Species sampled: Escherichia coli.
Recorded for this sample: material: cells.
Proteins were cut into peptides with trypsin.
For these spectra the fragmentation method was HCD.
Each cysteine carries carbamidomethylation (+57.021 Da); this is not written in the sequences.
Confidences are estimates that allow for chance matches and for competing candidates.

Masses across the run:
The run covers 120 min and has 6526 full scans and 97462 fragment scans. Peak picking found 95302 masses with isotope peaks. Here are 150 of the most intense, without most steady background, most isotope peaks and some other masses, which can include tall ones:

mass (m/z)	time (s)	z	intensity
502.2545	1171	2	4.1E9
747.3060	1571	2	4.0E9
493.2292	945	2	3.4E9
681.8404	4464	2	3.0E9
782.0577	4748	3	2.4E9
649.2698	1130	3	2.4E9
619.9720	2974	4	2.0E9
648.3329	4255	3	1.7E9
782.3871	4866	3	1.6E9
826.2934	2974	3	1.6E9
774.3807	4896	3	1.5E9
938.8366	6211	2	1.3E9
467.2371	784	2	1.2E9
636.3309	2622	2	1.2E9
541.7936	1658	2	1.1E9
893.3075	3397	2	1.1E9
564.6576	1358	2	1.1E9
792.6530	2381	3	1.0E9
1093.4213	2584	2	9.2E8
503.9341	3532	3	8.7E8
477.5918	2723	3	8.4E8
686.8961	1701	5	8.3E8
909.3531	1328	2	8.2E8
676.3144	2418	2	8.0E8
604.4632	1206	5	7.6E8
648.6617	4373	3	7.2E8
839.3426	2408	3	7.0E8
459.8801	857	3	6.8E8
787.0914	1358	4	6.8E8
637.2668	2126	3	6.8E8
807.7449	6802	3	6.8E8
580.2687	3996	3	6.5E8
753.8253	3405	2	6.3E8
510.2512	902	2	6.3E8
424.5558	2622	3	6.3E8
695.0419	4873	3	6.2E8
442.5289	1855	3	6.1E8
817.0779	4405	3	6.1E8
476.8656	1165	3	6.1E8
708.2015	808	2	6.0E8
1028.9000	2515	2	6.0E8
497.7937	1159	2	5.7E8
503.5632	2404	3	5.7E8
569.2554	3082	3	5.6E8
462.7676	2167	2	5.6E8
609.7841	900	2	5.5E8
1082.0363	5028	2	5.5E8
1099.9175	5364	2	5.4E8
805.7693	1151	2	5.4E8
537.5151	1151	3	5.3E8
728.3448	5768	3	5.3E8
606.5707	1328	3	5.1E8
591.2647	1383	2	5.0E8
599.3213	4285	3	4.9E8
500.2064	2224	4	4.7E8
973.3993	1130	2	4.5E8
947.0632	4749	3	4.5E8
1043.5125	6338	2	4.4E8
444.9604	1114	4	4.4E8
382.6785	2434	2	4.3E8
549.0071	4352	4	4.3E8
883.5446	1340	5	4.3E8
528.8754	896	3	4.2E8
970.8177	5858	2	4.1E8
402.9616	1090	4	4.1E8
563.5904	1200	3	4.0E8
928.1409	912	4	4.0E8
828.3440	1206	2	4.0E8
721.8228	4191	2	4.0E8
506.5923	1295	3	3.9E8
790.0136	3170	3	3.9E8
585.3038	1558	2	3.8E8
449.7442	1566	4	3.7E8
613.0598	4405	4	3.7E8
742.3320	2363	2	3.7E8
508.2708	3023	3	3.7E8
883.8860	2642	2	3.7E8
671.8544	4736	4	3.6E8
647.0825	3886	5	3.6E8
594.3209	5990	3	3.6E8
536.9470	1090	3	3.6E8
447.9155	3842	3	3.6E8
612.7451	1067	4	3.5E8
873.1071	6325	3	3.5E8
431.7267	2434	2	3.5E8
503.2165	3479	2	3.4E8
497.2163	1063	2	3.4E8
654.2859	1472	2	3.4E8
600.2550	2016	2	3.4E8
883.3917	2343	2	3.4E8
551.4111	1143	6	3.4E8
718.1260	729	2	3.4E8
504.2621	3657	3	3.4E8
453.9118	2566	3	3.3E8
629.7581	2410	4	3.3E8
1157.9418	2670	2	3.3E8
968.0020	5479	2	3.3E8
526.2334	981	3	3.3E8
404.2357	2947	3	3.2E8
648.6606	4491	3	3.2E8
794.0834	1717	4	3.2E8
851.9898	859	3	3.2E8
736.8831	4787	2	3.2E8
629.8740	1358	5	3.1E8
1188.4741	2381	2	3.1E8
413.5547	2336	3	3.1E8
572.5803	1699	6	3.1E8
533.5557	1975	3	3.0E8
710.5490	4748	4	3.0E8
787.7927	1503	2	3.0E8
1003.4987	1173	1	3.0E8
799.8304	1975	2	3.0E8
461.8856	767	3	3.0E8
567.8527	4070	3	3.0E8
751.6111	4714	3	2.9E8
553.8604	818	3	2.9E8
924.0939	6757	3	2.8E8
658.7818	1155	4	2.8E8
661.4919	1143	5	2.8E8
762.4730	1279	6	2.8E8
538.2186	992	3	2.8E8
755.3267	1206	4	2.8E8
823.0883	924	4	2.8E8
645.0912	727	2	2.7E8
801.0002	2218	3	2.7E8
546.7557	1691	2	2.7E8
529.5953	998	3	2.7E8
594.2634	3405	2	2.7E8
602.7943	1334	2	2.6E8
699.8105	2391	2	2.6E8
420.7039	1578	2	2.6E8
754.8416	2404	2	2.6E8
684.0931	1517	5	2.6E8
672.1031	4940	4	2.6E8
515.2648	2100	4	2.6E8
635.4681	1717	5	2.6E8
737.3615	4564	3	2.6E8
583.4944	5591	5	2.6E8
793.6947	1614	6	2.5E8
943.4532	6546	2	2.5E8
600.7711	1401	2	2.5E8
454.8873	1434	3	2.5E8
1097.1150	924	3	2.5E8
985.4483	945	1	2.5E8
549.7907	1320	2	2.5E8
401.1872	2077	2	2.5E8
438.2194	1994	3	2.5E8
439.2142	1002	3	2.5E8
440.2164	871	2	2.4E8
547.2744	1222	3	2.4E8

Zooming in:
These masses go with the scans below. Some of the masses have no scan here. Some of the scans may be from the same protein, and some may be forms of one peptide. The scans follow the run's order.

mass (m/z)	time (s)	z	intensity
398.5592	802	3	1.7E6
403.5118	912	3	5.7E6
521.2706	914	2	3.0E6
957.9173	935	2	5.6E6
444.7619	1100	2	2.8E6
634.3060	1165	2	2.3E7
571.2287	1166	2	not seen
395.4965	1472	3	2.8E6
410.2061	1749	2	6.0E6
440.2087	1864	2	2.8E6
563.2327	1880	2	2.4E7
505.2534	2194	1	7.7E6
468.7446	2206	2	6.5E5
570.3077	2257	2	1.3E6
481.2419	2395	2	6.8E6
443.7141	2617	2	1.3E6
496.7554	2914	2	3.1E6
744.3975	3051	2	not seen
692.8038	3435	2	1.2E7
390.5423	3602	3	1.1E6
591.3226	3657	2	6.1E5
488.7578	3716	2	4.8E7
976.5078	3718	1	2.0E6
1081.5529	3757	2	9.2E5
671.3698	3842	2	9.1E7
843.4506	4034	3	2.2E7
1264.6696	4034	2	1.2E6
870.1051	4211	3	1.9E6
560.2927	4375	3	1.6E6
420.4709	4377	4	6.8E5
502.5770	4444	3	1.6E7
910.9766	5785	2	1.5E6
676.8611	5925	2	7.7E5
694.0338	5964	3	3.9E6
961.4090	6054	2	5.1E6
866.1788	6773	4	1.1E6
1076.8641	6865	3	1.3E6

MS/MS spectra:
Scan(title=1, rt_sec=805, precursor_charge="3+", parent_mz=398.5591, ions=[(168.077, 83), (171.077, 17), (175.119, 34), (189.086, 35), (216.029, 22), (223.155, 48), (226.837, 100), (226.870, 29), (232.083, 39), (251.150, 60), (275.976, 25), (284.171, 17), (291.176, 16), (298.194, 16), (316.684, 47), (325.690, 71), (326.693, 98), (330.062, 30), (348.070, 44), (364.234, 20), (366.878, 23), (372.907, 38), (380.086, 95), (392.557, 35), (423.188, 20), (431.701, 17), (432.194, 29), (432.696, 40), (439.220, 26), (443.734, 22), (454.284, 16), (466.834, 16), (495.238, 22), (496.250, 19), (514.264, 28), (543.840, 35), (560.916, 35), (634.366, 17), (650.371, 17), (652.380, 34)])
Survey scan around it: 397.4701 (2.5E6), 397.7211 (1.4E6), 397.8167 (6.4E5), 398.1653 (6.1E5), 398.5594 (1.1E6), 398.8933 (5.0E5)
Potential peptides:
#1 HIITSKTEHK (confidence 0.90)
From: Cysteine desulfurase IscS (iscS, P0A6B9)
Explained peaks:
- y2 +HK, 284.17
- y4 +TE, 514.26
- b2 +HI, 251.15
- b3 +I, 364.23
- y4-18, 496.25
- a2, 223.16
- precursor-18^3, 392.56

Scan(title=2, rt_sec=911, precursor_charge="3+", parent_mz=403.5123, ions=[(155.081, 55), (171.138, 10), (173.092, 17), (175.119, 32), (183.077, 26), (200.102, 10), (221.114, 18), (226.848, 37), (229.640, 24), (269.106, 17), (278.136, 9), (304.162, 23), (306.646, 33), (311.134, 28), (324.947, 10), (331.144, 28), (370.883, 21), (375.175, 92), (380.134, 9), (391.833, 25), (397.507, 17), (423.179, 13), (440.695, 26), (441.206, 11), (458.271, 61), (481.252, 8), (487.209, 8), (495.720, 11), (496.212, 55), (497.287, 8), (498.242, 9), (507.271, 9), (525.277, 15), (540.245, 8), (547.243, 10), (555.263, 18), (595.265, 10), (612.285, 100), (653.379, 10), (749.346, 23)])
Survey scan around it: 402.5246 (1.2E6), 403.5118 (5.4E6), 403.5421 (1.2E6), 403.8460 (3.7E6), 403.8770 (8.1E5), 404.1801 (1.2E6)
Potential peptides:
#1 EAQMHGGGHER (confidence 0.99)
From: Cysteine desulfurase IscS (iscS, P0A6B9)
Explained peaks:
- y1 +R, 175.12
- y2 +E, 304.16
- y3^2 +H, 221.11
- y4 +G, 498.24
- y5 +G, 555.26
- y5^2, 278.14
- y6 +G, 612.29
- y6^2, 306.65
- y7 +H, 749.35
- y7^2, 375.18
- y8^2 +M, 440.70
- y10^2 +AQ, 540.25
- y9-18^2, 495.72
- y9-17^2, 496.21
- b2-18, 183.08
- b3-18, 311.13
- a2, 173.09
- precursor-18^3, 397.51
- internal AQ, 200.10
- internal MH, 269.11
- internal AQM, 331.14

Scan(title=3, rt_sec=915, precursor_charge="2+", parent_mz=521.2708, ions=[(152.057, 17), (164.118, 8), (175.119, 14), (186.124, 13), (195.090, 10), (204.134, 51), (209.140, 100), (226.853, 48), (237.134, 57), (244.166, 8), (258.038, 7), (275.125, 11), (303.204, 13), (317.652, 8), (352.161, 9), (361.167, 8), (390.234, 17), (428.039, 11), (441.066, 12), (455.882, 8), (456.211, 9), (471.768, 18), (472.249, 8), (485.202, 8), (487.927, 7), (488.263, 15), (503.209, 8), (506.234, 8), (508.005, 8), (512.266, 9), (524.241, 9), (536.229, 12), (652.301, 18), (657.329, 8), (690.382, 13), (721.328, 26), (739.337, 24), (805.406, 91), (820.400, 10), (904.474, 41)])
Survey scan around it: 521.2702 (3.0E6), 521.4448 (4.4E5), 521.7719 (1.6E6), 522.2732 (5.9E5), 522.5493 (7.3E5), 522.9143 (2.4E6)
Potential peptides:
#1 HVDATQSVGK (confidence 0.99)
From: Cysteine desulfurase IscS (iscS, P0A6B9)
Explained peaks:
- y2 +GK, 204.13
- y3 +V, 303.20
- y4 +S, 390.23
- y7 +ATQ, 690.38
- y8 +D, 805.41
- y9 +V, 904.47
- b2 +HV, 237.13
- b3 +D, 352.16
- b5 +AT, 524.24
- b6 +Q, 652.30
- b7 +S, 739.34
- y2-18, 186.12
- b5-18, 506.23
- b6-18^2, 317.65
- b7-18, 721.33
- b7-18^2, 361.17
- b8-18, 820.40
- a2, 209.14
- precursor-18^2, 512.27

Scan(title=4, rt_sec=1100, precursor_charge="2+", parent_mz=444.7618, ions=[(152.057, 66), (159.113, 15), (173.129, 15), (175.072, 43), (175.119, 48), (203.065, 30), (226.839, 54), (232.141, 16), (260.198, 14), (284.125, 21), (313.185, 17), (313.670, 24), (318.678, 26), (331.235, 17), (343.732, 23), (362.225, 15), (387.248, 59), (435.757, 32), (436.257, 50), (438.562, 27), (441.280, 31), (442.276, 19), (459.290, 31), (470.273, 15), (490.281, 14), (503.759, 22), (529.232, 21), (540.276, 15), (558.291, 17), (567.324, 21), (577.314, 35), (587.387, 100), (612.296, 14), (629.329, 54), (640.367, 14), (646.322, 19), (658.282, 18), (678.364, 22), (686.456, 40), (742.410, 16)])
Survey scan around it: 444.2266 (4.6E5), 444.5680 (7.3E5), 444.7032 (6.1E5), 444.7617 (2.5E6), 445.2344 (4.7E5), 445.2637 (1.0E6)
Potential peptides:
#1 DSVKQALK (confidence 0.99)
From: DNA-binding protein Fis (fis, P0A6R5)
Explained peaks:
- y2 +LK, 260.20
- y3 +A, 331.24
- y4 +Q, 459.29
- y5 +K, 587.39
- y6 +V, 686.46
- y6^2, 343.73
- y7^2 +S, 387.25
- b2 +DS, 203.07
- b5 +VKQ, 558.29
- b6 +A, 629.33
- b7 +L, 742.41
- y4-18, 441.28
- b3-18, 284.13
- b5-18, 540.28
- b6-17, 612.30
- a2, 175.07
- precursor-18^2, 435.76
- internal QAL, 313.19

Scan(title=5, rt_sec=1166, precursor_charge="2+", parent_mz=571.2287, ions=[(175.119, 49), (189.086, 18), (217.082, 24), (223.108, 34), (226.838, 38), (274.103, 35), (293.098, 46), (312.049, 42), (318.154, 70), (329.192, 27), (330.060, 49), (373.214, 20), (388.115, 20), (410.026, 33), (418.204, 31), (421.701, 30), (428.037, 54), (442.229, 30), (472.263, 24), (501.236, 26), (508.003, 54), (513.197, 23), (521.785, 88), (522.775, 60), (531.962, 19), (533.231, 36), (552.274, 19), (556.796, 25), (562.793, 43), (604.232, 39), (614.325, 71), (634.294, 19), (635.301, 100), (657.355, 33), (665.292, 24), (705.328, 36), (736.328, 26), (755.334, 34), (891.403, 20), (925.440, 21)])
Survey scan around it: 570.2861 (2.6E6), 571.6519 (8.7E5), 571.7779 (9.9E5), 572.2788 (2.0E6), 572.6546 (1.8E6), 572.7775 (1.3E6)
Potential peptides:
#1 EEM(ox)ATEMER (confidence 0.90)
From: Cysteine desulfurase IscS (iscS, P0A6B9)
Explained peaks:
- y1 +R, 175.12
- y5, 665.29
- y6 +A, 736.33
- b3-18, 388.12

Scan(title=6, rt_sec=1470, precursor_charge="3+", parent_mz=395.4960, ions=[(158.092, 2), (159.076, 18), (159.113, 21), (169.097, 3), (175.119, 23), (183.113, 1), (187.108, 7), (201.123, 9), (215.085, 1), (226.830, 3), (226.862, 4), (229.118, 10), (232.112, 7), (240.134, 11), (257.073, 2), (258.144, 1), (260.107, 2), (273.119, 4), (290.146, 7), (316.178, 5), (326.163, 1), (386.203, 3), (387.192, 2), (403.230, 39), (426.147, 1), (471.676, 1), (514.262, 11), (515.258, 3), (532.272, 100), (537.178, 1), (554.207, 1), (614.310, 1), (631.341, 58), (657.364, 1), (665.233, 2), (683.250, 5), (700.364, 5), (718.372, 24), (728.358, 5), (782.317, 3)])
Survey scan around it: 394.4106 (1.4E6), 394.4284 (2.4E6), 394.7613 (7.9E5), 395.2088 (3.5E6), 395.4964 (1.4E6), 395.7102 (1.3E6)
Potential peptides: unidentified

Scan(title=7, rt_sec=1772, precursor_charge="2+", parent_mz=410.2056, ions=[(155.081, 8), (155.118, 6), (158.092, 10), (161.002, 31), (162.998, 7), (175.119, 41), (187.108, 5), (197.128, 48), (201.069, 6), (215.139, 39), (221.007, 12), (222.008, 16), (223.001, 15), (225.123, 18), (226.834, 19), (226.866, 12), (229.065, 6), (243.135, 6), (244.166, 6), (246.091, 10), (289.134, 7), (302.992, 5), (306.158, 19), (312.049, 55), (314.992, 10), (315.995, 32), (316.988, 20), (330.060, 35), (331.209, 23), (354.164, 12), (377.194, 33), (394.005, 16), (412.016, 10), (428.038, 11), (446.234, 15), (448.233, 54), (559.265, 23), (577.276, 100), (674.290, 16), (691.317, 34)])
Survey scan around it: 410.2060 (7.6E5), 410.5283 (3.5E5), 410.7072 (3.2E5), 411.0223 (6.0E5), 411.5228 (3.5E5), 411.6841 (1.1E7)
Potential peptides:
#1 ELEAAMR (confidence 0.99)
From: Cysteine desulfurase IscS (iscS, P0A6B9)
Explained peaks:
- y1 +R, 175.12
- y2 +M, 306.16
- y3 +A, 377.19
- y4 +A, 448.23
- y5 +E, 577.28
- b2 +EL, 243.14
- y1-17, 158.09
- y2-17, 289.13
- y5-18, 559.27
- b2-18, 225.12
- b3-18, 354.16
- a2, 215.14

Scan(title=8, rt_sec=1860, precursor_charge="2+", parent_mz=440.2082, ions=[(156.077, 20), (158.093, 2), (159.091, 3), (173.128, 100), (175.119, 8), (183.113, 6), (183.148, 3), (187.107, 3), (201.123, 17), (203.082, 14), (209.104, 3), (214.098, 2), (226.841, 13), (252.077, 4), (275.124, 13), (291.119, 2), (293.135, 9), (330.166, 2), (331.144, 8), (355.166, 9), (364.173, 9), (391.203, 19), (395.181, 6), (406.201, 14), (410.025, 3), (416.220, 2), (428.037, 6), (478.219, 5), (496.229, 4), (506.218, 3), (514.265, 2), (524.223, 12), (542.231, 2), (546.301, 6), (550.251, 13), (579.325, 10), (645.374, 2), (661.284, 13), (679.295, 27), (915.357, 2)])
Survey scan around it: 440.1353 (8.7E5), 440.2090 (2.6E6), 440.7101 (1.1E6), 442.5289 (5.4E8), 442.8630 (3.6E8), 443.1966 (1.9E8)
Potential peptides:
#1 SIEWAHH (confidence 0.99)
From: Cysteine desulfurase IscS (iscS, P0A6B9)
Explained peaks:
- y1 +H, 156.08
- y2 +H, 293.14
- y3 +A, 364.17
- y4 +W, 550.25
- y5 +E, 679.30
- b2 +SI, 201.12
- b3 +E, 330.17
- y2-18, 275.12
- y5-18, 661.28
- y5-18^2, 331.14
- b2-18, 183.11
- a2, 173.13
- internal AH, 209.10
- internal WAH, 395.18
- internal EWAH, 524.22
- immonium W, 159.09

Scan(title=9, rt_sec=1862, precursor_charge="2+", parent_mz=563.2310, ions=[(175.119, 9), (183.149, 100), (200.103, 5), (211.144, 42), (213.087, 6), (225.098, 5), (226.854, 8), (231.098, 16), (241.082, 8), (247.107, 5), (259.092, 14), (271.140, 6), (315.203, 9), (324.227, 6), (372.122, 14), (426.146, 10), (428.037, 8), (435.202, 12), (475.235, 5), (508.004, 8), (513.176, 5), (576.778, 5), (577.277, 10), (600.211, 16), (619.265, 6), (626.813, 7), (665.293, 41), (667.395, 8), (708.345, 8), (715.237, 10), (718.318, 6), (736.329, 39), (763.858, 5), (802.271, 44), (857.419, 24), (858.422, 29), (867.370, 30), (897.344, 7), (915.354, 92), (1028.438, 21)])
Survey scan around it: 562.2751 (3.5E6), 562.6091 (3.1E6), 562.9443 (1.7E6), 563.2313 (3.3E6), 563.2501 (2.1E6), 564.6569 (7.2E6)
Compared with scan 5, the neutral mass is about 16.00 Da lighter. Shared peaks include that scan's y1, y5 and y6.
Potential peptides:
#1 EEMATEMER (confidence 0.99)
From: Cysteine desulfurase IscS (iscS, P0A6B9)
Explained peaks:
- y1 +R, 175.12
- y3 +ME, 435.20
- y5 +TE, 665.29
- y6 +A, 736.33
- y7 +M, 867.37
- b2 +EE, 259.09
- y6-18, 718.32
- b2-18, 241.08
- b3-18, 372.12
- a2, 231.10

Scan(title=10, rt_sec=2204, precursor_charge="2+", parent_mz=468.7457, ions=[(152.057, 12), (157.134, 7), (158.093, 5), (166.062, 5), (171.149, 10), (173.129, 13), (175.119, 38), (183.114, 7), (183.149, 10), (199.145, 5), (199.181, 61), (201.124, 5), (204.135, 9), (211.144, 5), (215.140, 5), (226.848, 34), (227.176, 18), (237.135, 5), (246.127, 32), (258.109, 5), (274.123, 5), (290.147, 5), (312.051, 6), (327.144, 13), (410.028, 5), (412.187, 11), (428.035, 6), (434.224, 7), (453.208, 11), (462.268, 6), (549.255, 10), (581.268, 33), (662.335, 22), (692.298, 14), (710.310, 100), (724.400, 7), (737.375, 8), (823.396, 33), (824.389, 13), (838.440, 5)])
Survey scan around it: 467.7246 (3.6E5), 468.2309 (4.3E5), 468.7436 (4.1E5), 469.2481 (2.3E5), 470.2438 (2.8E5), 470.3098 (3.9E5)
Potential peptides:
#1 LLEQYDR (confidence 0.99)
From: RNA polymerase sigma factor RpoD (rpoD, P00579)
Explained peaks:
- y1 +R, 175.12
- y2 +D, 290.15
- y3 +Y, 453.21
- y4 +Q, 581.27
- y5 +E, 710.31
- y6 +L, 823.40
- b2 +LL, 227.18
- y1-17, 158.09
- y5-18, 692.30
- a2, 199.18
- internal EQ, 258.11

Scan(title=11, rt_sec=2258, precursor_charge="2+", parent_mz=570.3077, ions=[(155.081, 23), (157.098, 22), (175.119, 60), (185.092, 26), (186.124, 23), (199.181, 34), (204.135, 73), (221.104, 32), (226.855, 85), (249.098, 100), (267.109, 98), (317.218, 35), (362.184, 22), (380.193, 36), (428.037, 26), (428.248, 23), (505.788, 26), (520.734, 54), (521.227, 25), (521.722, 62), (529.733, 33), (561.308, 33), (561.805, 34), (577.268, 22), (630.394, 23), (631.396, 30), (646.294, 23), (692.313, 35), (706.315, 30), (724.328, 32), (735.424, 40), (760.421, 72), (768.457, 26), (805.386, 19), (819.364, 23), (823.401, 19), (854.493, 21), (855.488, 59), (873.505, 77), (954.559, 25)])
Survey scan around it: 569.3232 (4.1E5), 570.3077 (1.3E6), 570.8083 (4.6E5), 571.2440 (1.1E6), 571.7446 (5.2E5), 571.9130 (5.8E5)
Potential peptides:
#1 EHLSQEVLGK (confidence 0.99)
From: Transcriptional regulatory protein CpxR (cpxR, P0AE89)
Explained peaks:
- y2 +GK, 204.14
- y3 +L, 317.22
- y7, 760.42
- y8 +L, 873.51
- y9^2 +H, 505.79
- b2 +EH, 267.11
- b3 +L, 380.19
- b6 +SQE, 724.33
- b7 +V, 823.40
- y2-18, 186.12
- y8-18, 855.49
- y8-18^2, 428.25
- b2-18, 249.10
- b3-18, 362.18
- b5-18, 577.27
- b6-18, 706.32
- b7-18, 805.39
- precursor-18^2, 561.31
- precursor-18^2 isotope, 561.81

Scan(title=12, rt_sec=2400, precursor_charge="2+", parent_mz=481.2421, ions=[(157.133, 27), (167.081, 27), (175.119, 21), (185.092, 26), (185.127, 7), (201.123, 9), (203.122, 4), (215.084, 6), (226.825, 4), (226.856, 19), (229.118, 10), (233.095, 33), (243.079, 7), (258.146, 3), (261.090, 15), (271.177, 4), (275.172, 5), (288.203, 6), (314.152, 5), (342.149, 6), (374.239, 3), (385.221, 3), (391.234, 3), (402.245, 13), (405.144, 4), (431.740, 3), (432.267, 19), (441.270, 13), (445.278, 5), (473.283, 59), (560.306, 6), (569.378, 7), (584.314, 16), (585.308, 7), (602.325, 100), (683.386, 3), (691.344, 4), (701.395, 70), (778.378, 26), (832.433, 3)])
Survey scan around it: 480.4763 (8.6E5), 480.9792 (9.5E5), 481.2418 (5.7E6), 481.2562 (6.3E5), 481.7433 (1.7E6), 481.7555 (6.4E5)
Potential peptides:
#1 EMVEANLR (confidence 0.99)
From: RNA polymerase sigma factor RpoD (rpoD, P00579)
Explained peaks:
- y1 +R, 175.12
- y2 +L, 288.20
- y3 +N, 402.25
- y4 +A, 473.28
- y5 +E, 602.33
- y6 +V, 701.40
- y7 +M, 832.43
- b2 +EM, 261.09
- y2-17, 271.18
- y3-17, 385.22
- y5-18, 584.31
- y6-18, 683.39
- b2-18, 243.08
- b3-18, 342.15
- a2, 233.10
- internal VE-28, 201.12
- internal VE, 229.12

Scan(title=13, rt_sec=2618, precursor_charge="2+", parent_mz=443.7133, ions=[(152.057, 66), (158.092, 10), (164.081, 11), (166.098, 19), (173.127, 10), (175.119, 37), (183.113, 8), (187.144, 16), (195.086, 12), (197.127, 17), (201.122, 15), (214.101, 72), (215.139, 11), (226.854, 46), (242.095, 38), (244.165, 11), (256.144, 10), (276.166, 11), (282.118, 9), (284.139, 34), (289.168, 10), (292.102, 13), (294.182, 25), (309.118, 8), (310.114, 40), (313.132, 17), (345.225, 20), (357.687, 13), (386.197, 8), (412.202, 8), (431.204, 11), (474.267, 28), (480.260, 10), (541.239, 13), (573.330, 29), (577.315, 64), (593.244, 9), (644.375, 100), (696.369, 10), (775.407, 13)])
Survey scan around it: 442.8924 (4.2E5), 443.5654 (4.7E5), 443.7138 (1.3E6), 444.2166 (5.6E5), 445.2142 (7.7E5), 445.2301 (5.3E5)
Potential peptides:
#1 DGHPWFK (confidence 0.99)
From: Transcriptional regulatory protein CpxR (cpxR, P0AE89)
Explained peaks:
- y2 +FK, 294.18
- y3 +W, 480.26
- y4 +P, 577.32
- y5^2 +H, 357.69
- y6^2 +G, 386.20
- b3 +DGH, 310.11
- b5 +PW, 593.24
- b3-18, 292.10
- a3, 282.12
- internal PWF, 431.20

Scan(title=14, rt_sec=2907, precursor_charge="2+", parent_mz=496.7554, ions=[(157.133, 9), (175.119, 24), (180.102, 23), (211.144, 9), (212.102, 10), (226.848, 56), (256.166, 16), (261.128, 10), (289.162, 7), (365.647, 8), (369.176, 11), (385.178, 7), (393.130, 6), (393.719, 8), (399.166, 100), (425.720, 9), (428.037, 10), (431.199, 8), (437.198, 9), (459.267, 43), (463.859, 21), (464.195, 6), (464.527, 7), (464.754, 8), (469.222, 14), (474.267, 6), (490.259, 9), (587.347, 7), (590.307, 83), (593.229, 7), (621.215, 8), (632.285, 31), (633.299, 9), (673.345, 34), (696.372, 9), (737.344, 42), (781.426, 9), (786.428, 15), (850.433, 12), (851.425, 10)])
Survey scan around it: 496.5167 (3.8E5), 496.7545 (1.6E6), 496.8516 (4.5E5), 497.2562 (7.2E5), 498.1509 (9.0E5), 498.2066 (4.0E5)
Potential peptides:
#1 AALM(ox)MGINR (confidence 0.98)
From: DNA-binding protein Fis (fis, P0A6R5)
Explained peaks:
- y1 +R, 175.12
- y2 +N, 289.16
- y4 +GI, 459.27
- y5 +M, 590.31
- y6 +M(ox), 737.34
- y6^2, 369.18
- y7 +L, 850.43
- y7^2, 425.72
- b3 +AAL, 256.17
- y6-64, 673.35
- y7-64, 786.43
- y7-64^2, 393.72
- precursor-64^2, 464.75

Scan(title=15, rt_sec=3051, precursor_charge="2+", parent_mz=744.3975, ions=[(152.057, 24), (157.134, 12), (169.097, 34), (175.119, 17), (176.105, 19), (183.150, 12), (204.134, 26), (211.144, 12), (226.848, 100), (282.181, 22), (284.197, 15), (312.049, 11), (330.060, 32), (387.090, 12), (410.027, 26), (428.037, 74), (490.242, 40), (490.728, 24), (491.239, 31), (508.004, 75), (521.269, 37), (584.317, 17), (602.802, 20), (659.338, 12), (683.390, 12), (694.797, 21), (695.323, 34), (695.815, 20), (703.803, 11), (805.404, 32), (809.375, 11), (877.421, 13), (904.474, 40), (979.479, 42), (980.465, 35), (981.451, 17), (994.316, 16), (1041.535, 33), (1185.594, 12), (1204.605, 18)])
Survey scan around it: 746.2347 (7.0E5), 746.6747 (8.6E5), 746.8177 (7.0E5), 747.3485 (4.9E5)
Against scan 3, this peptide measures about 446.25 Da heavier. Recurring here: scan 3's y2, y8 and y9. Moved by the same mass: scan 3's b2 to 683.39 (b6 here), b7 to 1185.59 (b11 here).
Potential peptides:
#1 GIIYHVDATQSVGK (confidence 0.99)
From: Cysteine desulfurase IscS (iscS, P0A6B9)
Explained peaks:
- y2 +GK, 204.13
- y8, 805.40
- y9 +V, 904.47
- y10 +H, 1041.54
- y10^2, 521.27
- y11 +Y, 1204.61
- y11^2, 602.80
- y12^2 +I, 659.34
- b3 +GII, 284.20
- b5 +YH, 584.32
- b6 +V, 683.39
- b11, 1185.59

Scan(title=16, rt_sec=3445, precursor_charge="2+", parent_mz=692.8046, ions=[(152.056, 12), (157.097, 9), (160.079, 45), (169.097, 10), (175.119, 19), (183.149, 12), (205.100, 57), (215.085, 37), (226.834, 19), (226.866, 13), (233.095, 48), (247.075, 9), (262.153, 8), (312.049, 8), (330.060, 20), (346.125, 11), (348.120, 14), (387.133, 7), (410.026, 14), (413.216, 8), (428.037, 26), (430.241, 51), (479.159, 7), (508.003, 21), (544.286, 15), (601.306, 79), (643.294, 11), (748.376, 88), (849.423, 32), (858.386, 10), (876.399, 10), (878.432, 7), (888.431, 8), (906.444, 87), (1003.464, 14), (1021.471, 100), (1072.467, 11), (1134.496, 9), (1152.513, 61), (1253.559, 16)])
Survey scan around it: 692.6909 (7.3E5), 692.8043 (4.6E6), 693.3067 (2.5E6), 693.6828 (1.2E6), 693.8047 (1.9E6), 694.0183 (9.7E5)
Potential peptides:
#1 MTMDGTFGNPASR (confidence 0.99)
From: Cysteine desulfurase IscS (iscS, P0A6B9)
Explained peaks:
- y1 +R, 175.12
- y2 +S, 262.15
- y4 +PA, 430.24
- y5 +N, 544.29
- y6 +G, 601.31
- y7 +F, 748.38
- y8 +T, 849.42
- y9 +G, 906.44
- y10 +D, 1021.47
- y11 +M, 1152.51
- y12 +T, 1253.56
- b2 +MT, 233.10
- b4 +MD, 479.16
- y4-17, 413.22
- y9-18, 888.43
- y10-18, 1003.46
- y11-18, 1134.50
- b2-18, 215.09
- b3-18, 346.13
- a2, 205.10
- internal PA, 169.10
- internal MD, 247.08
- internal TMD, 348.12

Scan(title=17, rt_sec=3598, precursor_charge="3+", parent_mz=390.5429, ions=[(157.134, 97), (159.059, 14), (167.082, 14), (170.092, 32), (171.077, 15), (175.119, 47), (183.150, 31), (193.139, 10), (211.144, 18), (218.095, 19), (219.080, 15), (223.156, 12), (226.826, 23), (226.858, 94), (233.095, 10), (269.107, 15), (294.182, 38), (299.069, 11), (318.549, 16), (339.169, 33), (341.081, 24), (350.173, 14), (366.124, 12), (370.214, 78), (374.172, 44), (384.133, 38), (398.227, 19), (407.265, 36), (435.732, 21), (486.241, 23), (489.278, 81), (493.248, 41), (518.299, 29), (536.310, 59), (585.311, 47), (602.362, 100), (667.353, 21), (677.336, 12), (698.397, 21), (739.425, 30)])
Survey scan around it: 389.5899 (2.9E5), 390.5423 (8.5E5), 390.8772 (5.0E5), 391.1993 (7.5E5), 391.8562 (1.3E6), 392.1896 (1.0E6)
Potential peptides:
#1 AIDMHISNLR (confidence 0.99)
From: Transcriptional regulatory protein CpxR (cpxR, P0AE89)
Explained peaks:
- y1 +R, 175.12
- y4 +SNL, 489.28
- y5 +I, 602.36
- y6 +H, 739.43
- y6^2, 370.21
- y7^2 +M, 435.73
- y8^2 +D, 493.25
- a2, 157.13
- internal DMH, 384.13
Further peaks fit a co-eluting peptide: EMLPLVSSHR, 3+, precursor 390.21. Ions: b3 374.17, y4 486.24, y5 585.31, y6 698.40

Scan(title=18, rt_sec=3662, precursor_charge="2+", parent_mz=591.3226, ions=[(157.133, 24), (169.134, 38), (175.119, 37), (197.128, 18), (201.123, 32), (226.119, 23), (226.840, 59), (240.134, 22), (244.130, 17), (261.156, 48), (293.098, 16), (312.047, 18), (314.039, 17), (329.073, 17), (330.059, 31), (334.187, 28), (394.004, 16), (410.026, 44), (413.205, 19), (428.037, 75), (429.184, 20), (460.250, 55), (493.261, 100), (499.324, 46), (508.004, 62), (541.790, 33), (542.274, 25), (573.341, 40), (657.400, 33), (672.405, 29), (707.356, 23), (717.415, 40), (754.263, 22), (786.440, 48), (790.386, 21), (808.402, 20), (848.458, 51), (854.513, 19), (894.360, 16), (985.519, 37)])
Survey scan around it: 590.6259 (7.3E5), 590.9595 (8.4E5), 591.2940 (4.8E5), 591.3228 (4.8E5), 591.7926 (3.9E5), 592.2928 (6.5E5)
Potential peptides:
#1 PVHMIETINK (confidence 0.99)
From: RNA polymerase sigma factor RpoD (rpoD, P00579)
Explained peaks:
- y2 +NK, 261.16
- y6, 717.42
- y7 +M, 848.46
- y8 +H, 985.52
- y8^2, 493.26
- b2 +PV, 197.13
- b3 +H, 334.19
- b6 +MIE, 707.36
- b7 +T, 808.40
- y2-17, 244.13
- b7-18, 790.39
- a2, 169.13

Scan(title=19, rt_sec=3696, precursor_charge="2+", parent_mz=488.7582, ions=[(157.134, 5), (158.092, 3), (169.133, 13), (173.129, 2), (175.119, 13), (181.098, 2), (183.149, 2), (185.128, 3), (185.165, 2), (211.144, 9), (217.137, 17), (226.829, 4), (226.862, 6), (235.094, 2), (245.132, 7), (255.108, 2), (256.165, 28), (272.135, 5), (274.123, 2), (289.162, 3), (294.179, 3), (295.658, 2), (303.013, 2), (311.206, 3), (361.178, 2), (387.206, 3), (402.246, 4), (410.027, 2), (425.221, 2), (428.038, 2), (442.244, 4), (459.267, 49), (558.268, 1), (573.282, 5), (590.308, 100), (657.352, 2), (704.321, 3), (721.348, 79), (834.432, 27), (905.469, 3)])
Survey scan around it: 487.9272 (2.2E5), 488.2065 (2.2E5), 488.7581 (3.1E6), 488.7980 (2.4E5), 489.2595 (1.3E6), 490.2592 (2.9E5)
Against scan 14, the neutral mass is about 15.99 Da lighter. Recurring here: scan 14's b3, y1, y2, y4 and y5. Moved by the same mass, divided by the ion's charge: that scan's y6 to 721.35, y6^2 to 361.18, y7 to 834.43.
Potential peptides:
#1 AALMMGINR (confidence 0.99)
From: DNA-binding protein Fis (fis, P0A6R5)
Explained peaks:
- y1 +R, 175.12
- y2 +N, 289.16
- y3 +I, 402.25
- y4 +G, 459.27
- y5 +M, 590.31
- y5^2, 295.66
- y6 +M, 721.35
- y6^2, 361.18
- y7 +L, 834.43
- y8 +A, 905.47
- b3 +AAL, 256.17
- b4 +M, 387.21
- y1-17, 158.09
- y2-17, 272.14
- y4-17, 442.24
- y5-17, 573.28
- y6-17, 704.32
- internal AL-28, 157.13
- internal AL, 185.13
- internal LM-28, 217.14
- internal LM, 245.13

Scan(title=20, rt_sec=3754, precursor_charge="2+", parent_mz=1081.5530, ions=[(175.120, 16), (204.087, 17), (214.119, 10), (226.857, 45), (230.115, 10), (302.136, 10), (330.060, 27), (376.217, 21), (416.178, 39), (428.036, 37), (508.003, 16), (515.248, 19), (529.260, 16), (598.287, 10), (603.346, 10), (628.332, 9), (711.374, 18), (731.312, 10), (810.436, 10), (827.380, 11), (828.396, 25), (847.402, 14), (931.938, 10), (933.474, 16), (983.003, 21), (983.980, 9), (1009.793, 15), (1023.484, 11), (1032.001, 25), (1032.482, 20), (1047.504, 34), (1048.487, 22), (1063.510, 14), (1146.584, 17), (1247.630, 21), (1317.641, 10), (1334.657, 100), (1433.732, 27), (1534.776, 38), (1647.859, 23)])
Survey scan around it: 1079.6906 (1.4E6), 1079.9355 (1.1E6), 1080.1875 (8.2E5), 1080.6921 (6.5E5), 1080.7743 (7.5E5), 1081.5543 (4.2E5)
Potential peptides:
#1 VNSDVLTVSTVNSQDQVTQK (confidence 0.99)
From: DNA-binding protein Fis (fis, P0A6R5)
Explained peaks:
- y3 +TQK, 376.22
- y5 +QV, 603.35
- y8 +SQD, 933.47
- y9 +N, 1047.50
- y10 +V, 1146.58
- y11 +T, 1247.63
- y12 +S, 1334.66
- y13 +V, 1433.73
- y14 +T, 1534.78
- y15 +L, 1647.86
- b2 +VN, 214.12
- b4 +SD, 416.18
- b5 +V, 515.25
- b6 +L, 628.33
- y12-17, 1317.64
- b7-18, 711.37
- b8-18, 810.44
- internal TQ, 230.12
- internal SDV, 302.14

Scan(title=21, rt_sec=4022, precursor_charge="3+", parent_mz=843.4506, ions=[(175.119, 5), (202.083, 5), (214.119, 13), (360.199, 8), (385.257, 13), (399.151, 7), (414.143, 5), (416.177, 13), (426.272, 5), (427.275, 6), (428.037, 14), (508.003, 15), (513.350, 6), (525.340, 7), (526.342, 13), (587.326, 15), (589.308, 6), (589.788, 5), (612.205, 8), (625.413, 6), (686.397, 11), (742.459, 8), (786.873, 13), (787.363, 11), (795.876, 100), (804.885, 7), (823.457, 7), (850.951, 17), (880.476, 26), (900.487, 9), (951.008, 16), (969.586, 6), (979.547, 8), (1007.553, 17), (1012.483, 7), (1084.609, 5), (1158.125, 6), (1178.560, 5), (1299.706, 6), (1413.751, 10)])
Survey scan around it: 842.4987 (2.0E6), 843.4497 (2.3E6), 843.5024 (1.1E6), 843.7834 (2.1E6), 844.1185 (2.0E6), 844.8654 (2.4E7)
Compared with scan 20, this peptide measures about 366.24 Da heavier. Recurring here: that scan's b2 and b4. Moved by the same mass: that scan's y3 to 742.46 (y6 here), y5 to 969.59 (y8 here), y8 to 1299.71 (y11 here), y9 to 1413.75 (y12 here).
Potential peptides:
#1 VNSDVLTVSTVNSQDQVTQKPLR (confidence 0.99)
From: DNA-binding protein Fis (fis, P0A6R5)
Explained peaks:
- y1 +R, 175.12
- y3 +PL, 385.26
- y4 +K, 513.35
- y6 +TQ, 742.46
- y8 +QV, 969.59
- y9 +D, 1084.61
- y11 +SQ, 1299.71
- y12 +N, 1413.75
- y15^2 +STV, 850.95
- y16^2 +V, 900.49
- y17^2 +T, 951.01
- y18^2 +L, 1007.55
- y21^2 +SDV, 1158.13
- b2 +VN, 214.12
- b4 +SD, 416.18
- b4-17, 399.15

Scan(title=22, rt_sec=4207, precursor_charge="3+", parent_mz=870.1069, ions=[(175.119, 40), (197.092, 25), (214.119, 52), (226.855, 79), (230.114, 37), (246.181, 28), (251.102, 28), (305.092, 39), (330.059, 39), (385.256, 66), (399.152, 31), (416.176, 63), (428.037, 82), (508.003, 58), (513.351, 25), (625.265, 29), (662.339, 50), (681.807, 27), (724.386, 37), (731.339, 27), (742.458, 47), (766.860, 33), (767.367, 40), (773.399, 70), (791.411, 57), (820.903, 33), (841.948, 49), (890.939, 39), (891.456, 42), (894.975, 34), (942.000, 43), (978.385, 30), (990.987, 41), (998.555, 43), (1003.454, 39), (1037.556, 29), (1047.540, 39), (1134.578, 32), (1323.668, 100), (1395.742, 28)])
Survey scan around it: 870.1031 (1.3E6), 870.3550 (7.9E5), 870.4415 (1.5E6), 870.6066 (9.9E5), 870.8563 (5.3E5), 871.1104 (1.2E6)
Compared with scan 21, this peptide measures about 79.97 Da heavier. The peaks in common include scan 21's b2, b4, y1, y3, y4 and y6. Shifted by that mass, divided by the ion's charge: that scan's y15^2 to 890.94, y17^2 to 990.99, y18^2 to 1047.54.
Potential peptides:
#1 VNSDVLTVSTVNS(ph)QDQVTQKPLR (confidence 0.80)
#2 VNSDVLTVST(ph)VNSQDQVTQKPLR (confidence 0.05)
#3 something else (confidence 0.15)
The site of the modification is ambiguous.
From: DNA-binding protein Fis (fis, P0A6R5)
Explained peaks (best match):
- y1 +R, 175.12
- y3 +PL, 385.26
- y4 +K, 513.35
- y6 +TQ, 742.46
- y15^2, 890.94
- y17^2 +TV, 990.99
- y18^2 +L, 1047.54
- b2 +VN, 214.12
- b4 +SD, 416.18
- y12-98, 1395.74
- y15-98^2, 841.95
- y17-98^2, 942.00
- y18-98^2, 998.56
- b2-17, 197.09
- b4-17, 399.15

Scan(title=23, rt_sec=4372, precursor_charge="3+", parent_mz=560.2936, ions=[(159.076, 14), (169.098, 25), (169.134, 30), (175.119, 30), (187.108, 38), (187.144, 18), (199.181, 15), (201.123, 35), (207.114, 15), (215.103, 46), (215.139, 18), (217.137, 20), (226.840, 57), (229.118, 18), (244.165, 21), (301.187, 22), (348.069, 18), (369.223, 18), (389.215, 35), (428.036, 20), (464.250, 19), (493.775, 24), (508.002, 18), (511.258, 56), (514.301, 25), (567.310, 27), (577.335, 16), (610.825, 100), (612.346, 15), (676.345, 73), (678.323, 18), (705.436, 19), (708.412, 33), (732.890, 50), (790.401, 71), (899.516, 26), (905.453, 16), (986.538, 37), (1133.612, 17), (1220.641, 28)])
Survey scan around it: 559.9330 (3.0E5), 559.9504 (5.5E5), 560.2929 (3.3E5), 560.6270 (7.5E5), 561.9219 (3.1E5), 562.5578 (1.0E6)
Potential peptides:
#1 VDLMSFSGHKIYGPK (confidence 0.99)
From: Cysteine desulfurase IscS (iscS, P0A6B9)
Explained peaks:
- y2 +PK, 244.17
- y3 +G, 301.19
- y4 +Y, 464.25
- y5 +I, 577.34
- y6 +K, 705.44
- y8 +GH, 899.52
- y9 +S, 986.54
- y9^2, 493.78
- y10 +F, 1133.61
- y10^2, 567.31
- y11 +S, 1220.64
- y11^2, 610.83
- y12^2 +M, 676.35
- y13^2 +L, 732.89
- y14^2 +D, 790.40
- b2 +VD, 215.10
- a2, 187.11
- internal DL-28, 201.12
- internal DL, 229.12

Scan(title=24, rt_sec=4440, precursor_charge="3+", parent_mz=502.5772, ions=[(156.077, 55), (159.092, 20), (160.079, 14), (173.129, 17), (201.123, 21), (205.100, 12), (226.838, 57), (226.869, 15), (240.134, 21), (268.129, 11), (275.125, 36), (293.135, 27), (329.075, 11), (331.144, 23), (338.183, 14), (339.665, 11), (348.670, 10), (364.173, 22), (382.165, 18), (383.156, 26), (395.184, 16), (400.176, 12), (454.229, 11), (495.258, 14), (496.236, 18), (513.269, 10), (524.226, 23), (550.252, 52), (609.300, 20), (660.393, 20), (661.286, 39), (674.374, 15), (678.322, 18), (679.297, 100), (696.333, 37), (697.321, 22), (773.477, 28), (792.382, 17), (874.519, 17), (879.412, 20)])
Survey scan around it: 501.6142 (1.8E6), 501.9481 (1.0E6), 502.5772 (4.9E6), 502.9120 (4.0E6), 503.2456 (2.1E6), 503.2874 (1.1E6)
Against scan 8, this peptide measures about 626.31 Da heavier. The peaks in common include scan 8's y1, y2, y3, y4 and y5.
Potential peptides:
#1 QGVDLNSIEWAHH (confidence 0.99)
From: Cysteine desulfurase IscS (iscS, P0A6B9)
Explained peaks:
- y1 +H, 156.08
- y2 +H, 293.14
- y3 +A, 364.17
- y4 +W, 550.25
- y5 +E, 679.30
- y6 +I, 792.38
- y7 +S, 879.41
- b5, 513.27
- y2-18, 275.13
- y5-18, 661.29
- y5-18^2, 331.14
- b3-17, 268.13
- b4-17, 383.16
- b5-18, 495.26
- b5-17, 496.24
- b6-18, 609.30
- b7-18, 696.33
- b7-17, 697.32
- internal SI-28, 173.13
- internal SI, 201.12
- internal WAH, 395.18
- internal EWAH, 524.23
- immonium W, 159.09

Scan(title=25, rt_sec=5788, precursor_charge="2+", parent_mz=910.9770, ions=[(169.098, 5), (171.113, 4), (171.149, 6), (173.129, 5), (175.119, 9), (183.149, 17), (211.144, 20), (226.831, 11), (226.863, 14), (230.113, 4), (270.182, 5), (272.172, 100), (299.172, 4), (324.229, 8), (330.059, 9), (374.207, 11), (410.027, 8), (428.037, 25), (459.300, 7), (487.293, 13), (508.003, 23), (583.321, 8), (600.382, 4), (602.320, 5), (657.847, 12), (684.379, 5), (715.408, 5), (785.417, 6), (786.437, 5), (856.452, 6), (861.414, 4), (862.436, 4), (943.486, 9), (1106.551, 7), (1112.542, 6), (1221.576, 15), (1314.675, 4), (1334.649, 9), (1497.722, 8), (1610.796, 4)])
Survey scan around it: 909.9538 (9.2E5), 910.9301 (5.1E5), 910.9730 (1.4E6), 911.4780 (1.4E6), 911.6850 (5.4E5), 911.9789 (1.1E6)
Potential peptides:
#1 LPIYLDYSATTPVDPR (confidence 0.99)
From: Cysteine desulfurase IscS (iscS, P0A6B9)
Explained peaks:
- y1 +R, 175.12
- y2 +P, 272.17
- y5 +PVD, 583.32
- y7 +TT, 785.42
- y8 +A, 856.45
- y9 +S, 943.49
- y10 +Y, 1106.55
- y11 +D, 1221.58
- y12 +L, 1334.65
- y13 +Y, 1497.72
- y14 +I, 1610.80
- b2 +LP, 211.14
- b3 +I, 324.23
- b4 +Y, 487.29
- b5 +L, 600.38
- b6 +D, 715.41
- a2, 183.15
- a4, 459.30
- internal PIY, 374.21
- internal PIYLD, 602.32

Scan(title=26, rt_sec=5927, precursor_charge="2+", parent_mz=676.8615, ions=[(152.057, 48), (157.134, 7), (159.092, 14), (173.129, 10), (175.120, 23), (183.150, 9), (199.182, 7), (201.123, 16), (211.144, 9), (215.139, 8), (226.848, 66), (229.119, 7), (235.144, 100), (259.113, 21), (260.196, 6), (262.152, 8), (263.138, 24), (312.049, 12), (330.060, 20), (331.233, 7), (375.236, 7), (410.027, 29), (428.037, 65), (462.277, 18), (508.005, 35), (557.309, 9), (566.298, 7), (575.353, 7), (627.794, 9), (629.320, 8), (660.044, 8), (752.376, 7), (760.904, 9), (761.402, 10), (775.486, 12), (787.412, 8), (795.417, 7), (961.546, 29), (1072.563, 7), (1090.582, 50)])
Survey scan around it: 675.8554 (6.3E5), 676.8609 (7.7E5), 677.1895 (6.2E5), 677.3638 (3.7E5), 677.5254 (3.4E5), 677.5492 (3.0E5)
Potential peptides:
#1 YVEGESLIMALK (confidence 0.99)
From: Cysteine desulfurase IscS (iscS, P0A6B9)
Explained peaks:
- y2 +LK, 260.20
- y3 +A, 331.23
- y4 +M, 462.28
- y5 +I, 575.35
- y7 +SL, 775.49
- y9 +GE, 961.55
- y10 +E, 1090.58
- b2 +YV, 263.14
- y10-18, 1072.56
- a2, 235.14

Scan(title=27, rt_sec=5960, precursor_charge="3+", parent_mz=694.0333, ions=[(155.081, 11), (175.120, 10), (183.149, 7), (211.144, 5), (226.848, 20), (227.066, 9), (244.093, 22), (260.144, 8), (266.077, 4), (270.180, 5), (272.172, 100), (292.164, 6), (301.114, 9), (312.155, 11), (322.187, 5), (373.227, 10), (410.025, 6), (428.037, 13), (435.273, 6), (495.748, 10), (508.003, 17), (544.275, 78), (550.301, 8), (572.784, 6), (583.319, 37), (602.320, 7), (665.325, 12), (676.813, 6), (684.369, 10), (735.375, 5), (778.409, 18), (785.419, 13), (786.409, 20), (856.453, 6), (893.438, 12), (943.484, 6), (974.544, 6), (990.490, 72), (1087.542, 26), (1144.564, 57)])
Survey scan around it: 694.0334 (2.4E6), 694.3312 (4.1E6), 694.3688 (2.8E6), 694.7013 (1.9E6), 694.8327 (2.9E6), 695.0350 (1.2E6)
Against scan 25, the neutral mass is about 259.14 Da heavier. The peaks in common include scan 25's y1, y2, y5, y7, y8 and y9. Moved by the same mass: that scan's b6 to 974.54 (b8 here).
Potential peptides:
#1 MKLPIYLDYSATTPVDPR (confidence 0.99)
From: Cysteine desulfurase IscS (iscS, P0A6B9)
Explained peaks:
- y1 +R, 175.12
- y2 +P, 272.17
- y5 +PVD, 583.32
- y5^2, 292.16
- y6 +T, 684.37
- y7 +T, 785.42
- y8 +A, 856.45
- y9 +S, 943.48
- b2 +MK, 260.14
- b3 +L, 373.23
- b8, 974.54
- internal PVD, 312.16
- internal PIYLD, 602.32
Further peaks fit a co-eluting peptide: DQGPPDLDDIFR, 2+, precursor 694.33. Ions: b2 244.09, b3 301.11, y2 322.19, y3 435.27, y4 550.30, y5 665.33, y6 778.41, y7 893.44, y8 990.49, y9 1087.54, y10 1144.56

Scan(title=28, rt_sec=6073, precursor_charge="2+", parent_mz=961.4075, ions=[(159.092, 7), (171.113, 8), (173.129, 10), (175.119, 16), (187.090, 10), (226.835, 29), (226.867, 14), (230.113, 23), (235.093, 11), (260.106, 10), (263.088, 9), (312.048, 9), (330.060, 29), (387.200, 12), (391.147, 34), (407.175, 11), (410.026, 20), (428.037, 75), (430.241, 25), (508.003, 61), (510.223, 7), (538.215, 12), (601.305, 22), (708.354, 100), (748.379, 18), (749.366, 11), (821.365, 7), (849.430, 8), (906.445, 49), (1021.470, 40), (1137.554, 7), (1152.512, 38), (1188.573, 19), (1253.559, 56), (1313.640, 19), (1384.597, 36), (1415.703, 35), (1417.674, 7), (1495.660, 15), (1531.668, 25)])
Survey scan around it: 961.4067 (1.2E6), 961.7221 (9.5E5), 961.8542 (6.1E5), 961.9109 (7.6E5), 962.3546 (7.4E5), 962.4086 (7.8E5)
Compared with scan 16, the neutral mass is about 537.21 Da heavier. The peaks in common include scan 16's y1, y4, y6, y7, y9, y10, y11 and y12.
Potential peptides:
#1 MMQFMTMDGTFGNPASR (confidence 0.99)
From: Cysteine desulfurase IscS (iscS, P0A6B9)
Explained peaks:
- y1 +R, 175.12
- y4 +PAS, 430.24
- y6 +GN, 601.31
- y7 +F, 748.38
- y9 +GT, 906.45
- y10 +D, 1021.47
- y11 +M, 1152.51
- y12 +T, 1253.56
- y13 +M, 1384.60
- y14 +F, 1531.67
- b2 +MM, 263.09
- b3 +Q, 391.15
- b4 +F, 538.22
- y15-18^2, 821.37
- a2, 235.09
- a4, 510.22
- internal MQ, 260.11
- internal MQF, 407.18

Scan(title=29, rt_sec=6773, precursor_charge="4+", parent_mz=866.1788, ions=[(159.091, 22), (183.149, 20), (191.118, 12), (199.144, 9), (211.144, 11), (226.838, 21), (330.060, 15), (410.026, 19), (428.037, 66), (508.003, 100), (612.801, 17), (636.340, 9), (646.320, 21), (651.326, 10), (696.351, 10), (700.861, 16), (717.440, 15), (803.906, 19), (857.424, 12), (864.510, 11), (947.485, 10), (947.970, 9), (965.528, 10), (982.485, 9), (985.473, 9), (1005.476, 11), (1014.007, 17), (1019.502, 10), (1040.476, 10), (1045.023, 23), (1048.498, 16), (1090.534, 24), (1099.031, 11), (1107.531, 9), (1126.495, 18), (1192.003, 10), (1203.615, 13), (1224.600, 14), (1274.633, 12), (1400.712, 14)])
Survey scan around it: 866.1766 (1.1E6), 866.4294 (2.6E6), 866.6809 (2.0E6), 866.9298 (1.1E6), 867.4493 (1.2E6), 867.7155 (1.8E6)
Potential peptides:
#1 KNFITLFTGNETSDTWFNAAIAMNKPWSEK (confidence 0.90)
From: RNA polymerase sigma factor RpoD (rpoD, P00579)
Explained peaks:
- y5, 646.32
- y8 +MNK, 1019.50
- y9 +A, 1090.53
- y10 +I, 1203.62
- y11 +A, 1274.63
- y14^2 +FNA, 803.91
- y16^2 +TW, 947.49
- y18^2 +SD, 1048.50
- y19^2 +T, 1099.03
- b6, 717.44
- b7 +F, 864.51
- b8 +T, 965.53
- immonium W, 159.09

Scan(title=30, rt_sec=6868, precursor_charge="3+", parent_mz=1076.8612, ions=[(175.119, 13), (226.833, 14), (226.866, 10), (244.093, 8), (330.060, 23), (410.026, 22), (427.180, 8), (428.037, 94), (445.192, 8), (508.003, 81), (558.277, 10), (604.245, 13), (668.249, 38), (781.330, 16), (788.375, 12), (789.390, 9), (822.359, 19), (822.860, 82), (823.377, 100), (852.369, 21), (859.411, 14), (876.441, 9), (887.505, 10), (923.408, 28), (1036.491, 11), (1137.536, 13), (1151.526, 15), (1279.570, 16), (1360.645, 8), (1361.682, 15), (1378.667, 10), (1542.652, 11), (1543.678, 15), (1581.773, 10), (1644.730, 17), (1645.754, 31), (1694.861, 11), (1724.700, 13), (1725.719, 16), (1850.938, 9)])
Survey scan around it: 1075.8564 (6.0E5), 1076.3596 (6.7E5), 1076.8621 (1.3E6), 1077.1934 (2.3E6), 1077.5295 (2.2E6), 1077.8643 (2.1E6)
Potential peptides:
#1 DDTILVSIMHVNNEIGVVQDIAAIGEM(ox)CR (confidence 0.99)
From: Cysteine desulfurase IscS (iscS, P0A6B9)
Explained peaks:
- y1 +R, 175.12
- y5, 668.25
- y6 +I, 781.33
- y7 +A, 852.37
- y8 +A, 923.41
- y9 +I, 1036.49
- y10 +D, 1151.53
- y11 +Q, 1279.57
- y12 +V, 1378.67
- b4, 445.19
- b5 +L, 558.28
- b14, 1581.77
- b15 +I, 1694.86
- b16^2 +G, 876.44
- b17 +V, 1850.94
- y7-64, 788.38
- y8-64, 859.41
- y12-18, 1360.65
- b4-18, 427.18

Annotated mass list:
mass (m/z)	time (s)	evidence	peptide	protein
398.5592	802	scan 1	HIITSKTEHK	iscS
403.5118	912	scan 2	EAQMHGGGHER	iscS
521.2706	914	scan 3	HVDATQSVGK	iscS
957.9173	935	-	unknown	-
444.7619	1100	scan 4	DSVKQALK	fis
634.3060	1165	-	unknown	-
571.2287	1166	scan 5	EEM(ox)ATEMER	iscS
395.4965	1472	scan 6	unknown	-
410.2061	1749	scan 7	ELEAAMR	iscS
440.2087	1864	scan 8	SIEWAHH	iscS
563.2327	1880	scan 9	EEMATEMER	iscS
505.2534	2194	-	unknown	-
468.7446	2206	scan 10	LLEQYDR	rpoD
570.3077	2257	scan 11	EHLSQEVLGK	cpxR
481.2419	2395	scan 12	EMVEANLR	rpoD
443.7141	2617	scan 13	DGHPWFK	cpxR
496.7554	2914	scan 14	AALM(ox)MGINR	fis
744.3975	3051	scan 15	GIIYHVDATQSVGK	iscS
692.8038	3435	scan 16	MTMDGTFGNPASR	iscS
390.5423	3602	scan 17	AIDMHISNLR	cpxR
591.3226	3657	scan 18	PVHMIETINK	rpoD
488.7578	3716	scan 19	AALMMGINR	fis
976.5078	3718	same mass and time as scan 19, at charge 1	AALMMGINR	fis
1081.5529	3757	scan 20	VNSDVLTVSTVNSQDQVTQK	fis
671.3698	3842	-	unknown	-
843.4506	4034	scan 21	VNSDVLTVSTVNSQDQVTQKPLR	fis
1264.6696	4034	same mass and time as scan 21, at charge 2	VNSDVLTVSTVNSQDQVTQKPLR	fis
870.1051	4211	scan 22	VNSDVLTVSTVNS(ph)QDQVTQKPLR (site uncertain)	fis
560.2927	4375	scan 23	VDLMSFSGHKIYGPK	iscS
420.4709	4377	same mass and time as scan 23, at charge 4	VDLMSFSGHKIYGPK	iscS
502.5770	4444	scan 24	QGVDLNSIEWAHH	iscS
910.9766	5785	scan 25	LPIYLDYSATTPVDPR	iscS
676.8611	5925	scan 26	YVEGESLIMALK	iscS
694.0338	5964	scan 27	MKLPIYLDYSATTPVDPR	iscS
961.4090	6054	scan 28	MMQFMTMDGTFGNPASR	iscS
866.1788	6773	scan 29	KNFITLFTGNETSDTWFNAAIAMNKPWSEK	rpoD
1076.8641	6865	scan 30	DDTILVSIMHVNNEIGVVQDIAAIGEM(ox)CR	iscS

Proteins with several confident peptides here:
- Scans 1, 2, 3, 5, 7, 8, 9, 15, 16, 23, 24, 25, 26, 27, 28 and 30: 15 peptides of Cysteine desulfurase IscS (iscS, P0A6B9). These scans cover residues 1-18, 23-39, 96-105, 136-171, 174-187, 197-211, 227-237, 261-269, 307-318 and 392-404 of its 404 residues.
- Scans 4, 14, 19, 20, 21 and 22: 4 peptides of DNA-binding protein Fis (fis, P0A6R5). These scans cover residues 6-36 and 77-85 of its 98 residues.
- Scans 10, 12, 18 and 29: 4 peptides of RNA polymerase sigma factor RpoD (rpoD, P00579). These scans cover residues 144-150, 300-329, 378-385 and 453-462 of its 613 residues.
- Scans 11, 13 and 17: 3 peptides of Transcriptional regulatory protein CpxR (cpxR, P0AE89). These scans cover residues 179-188, 196-205 and 213-219 of its 232 residues.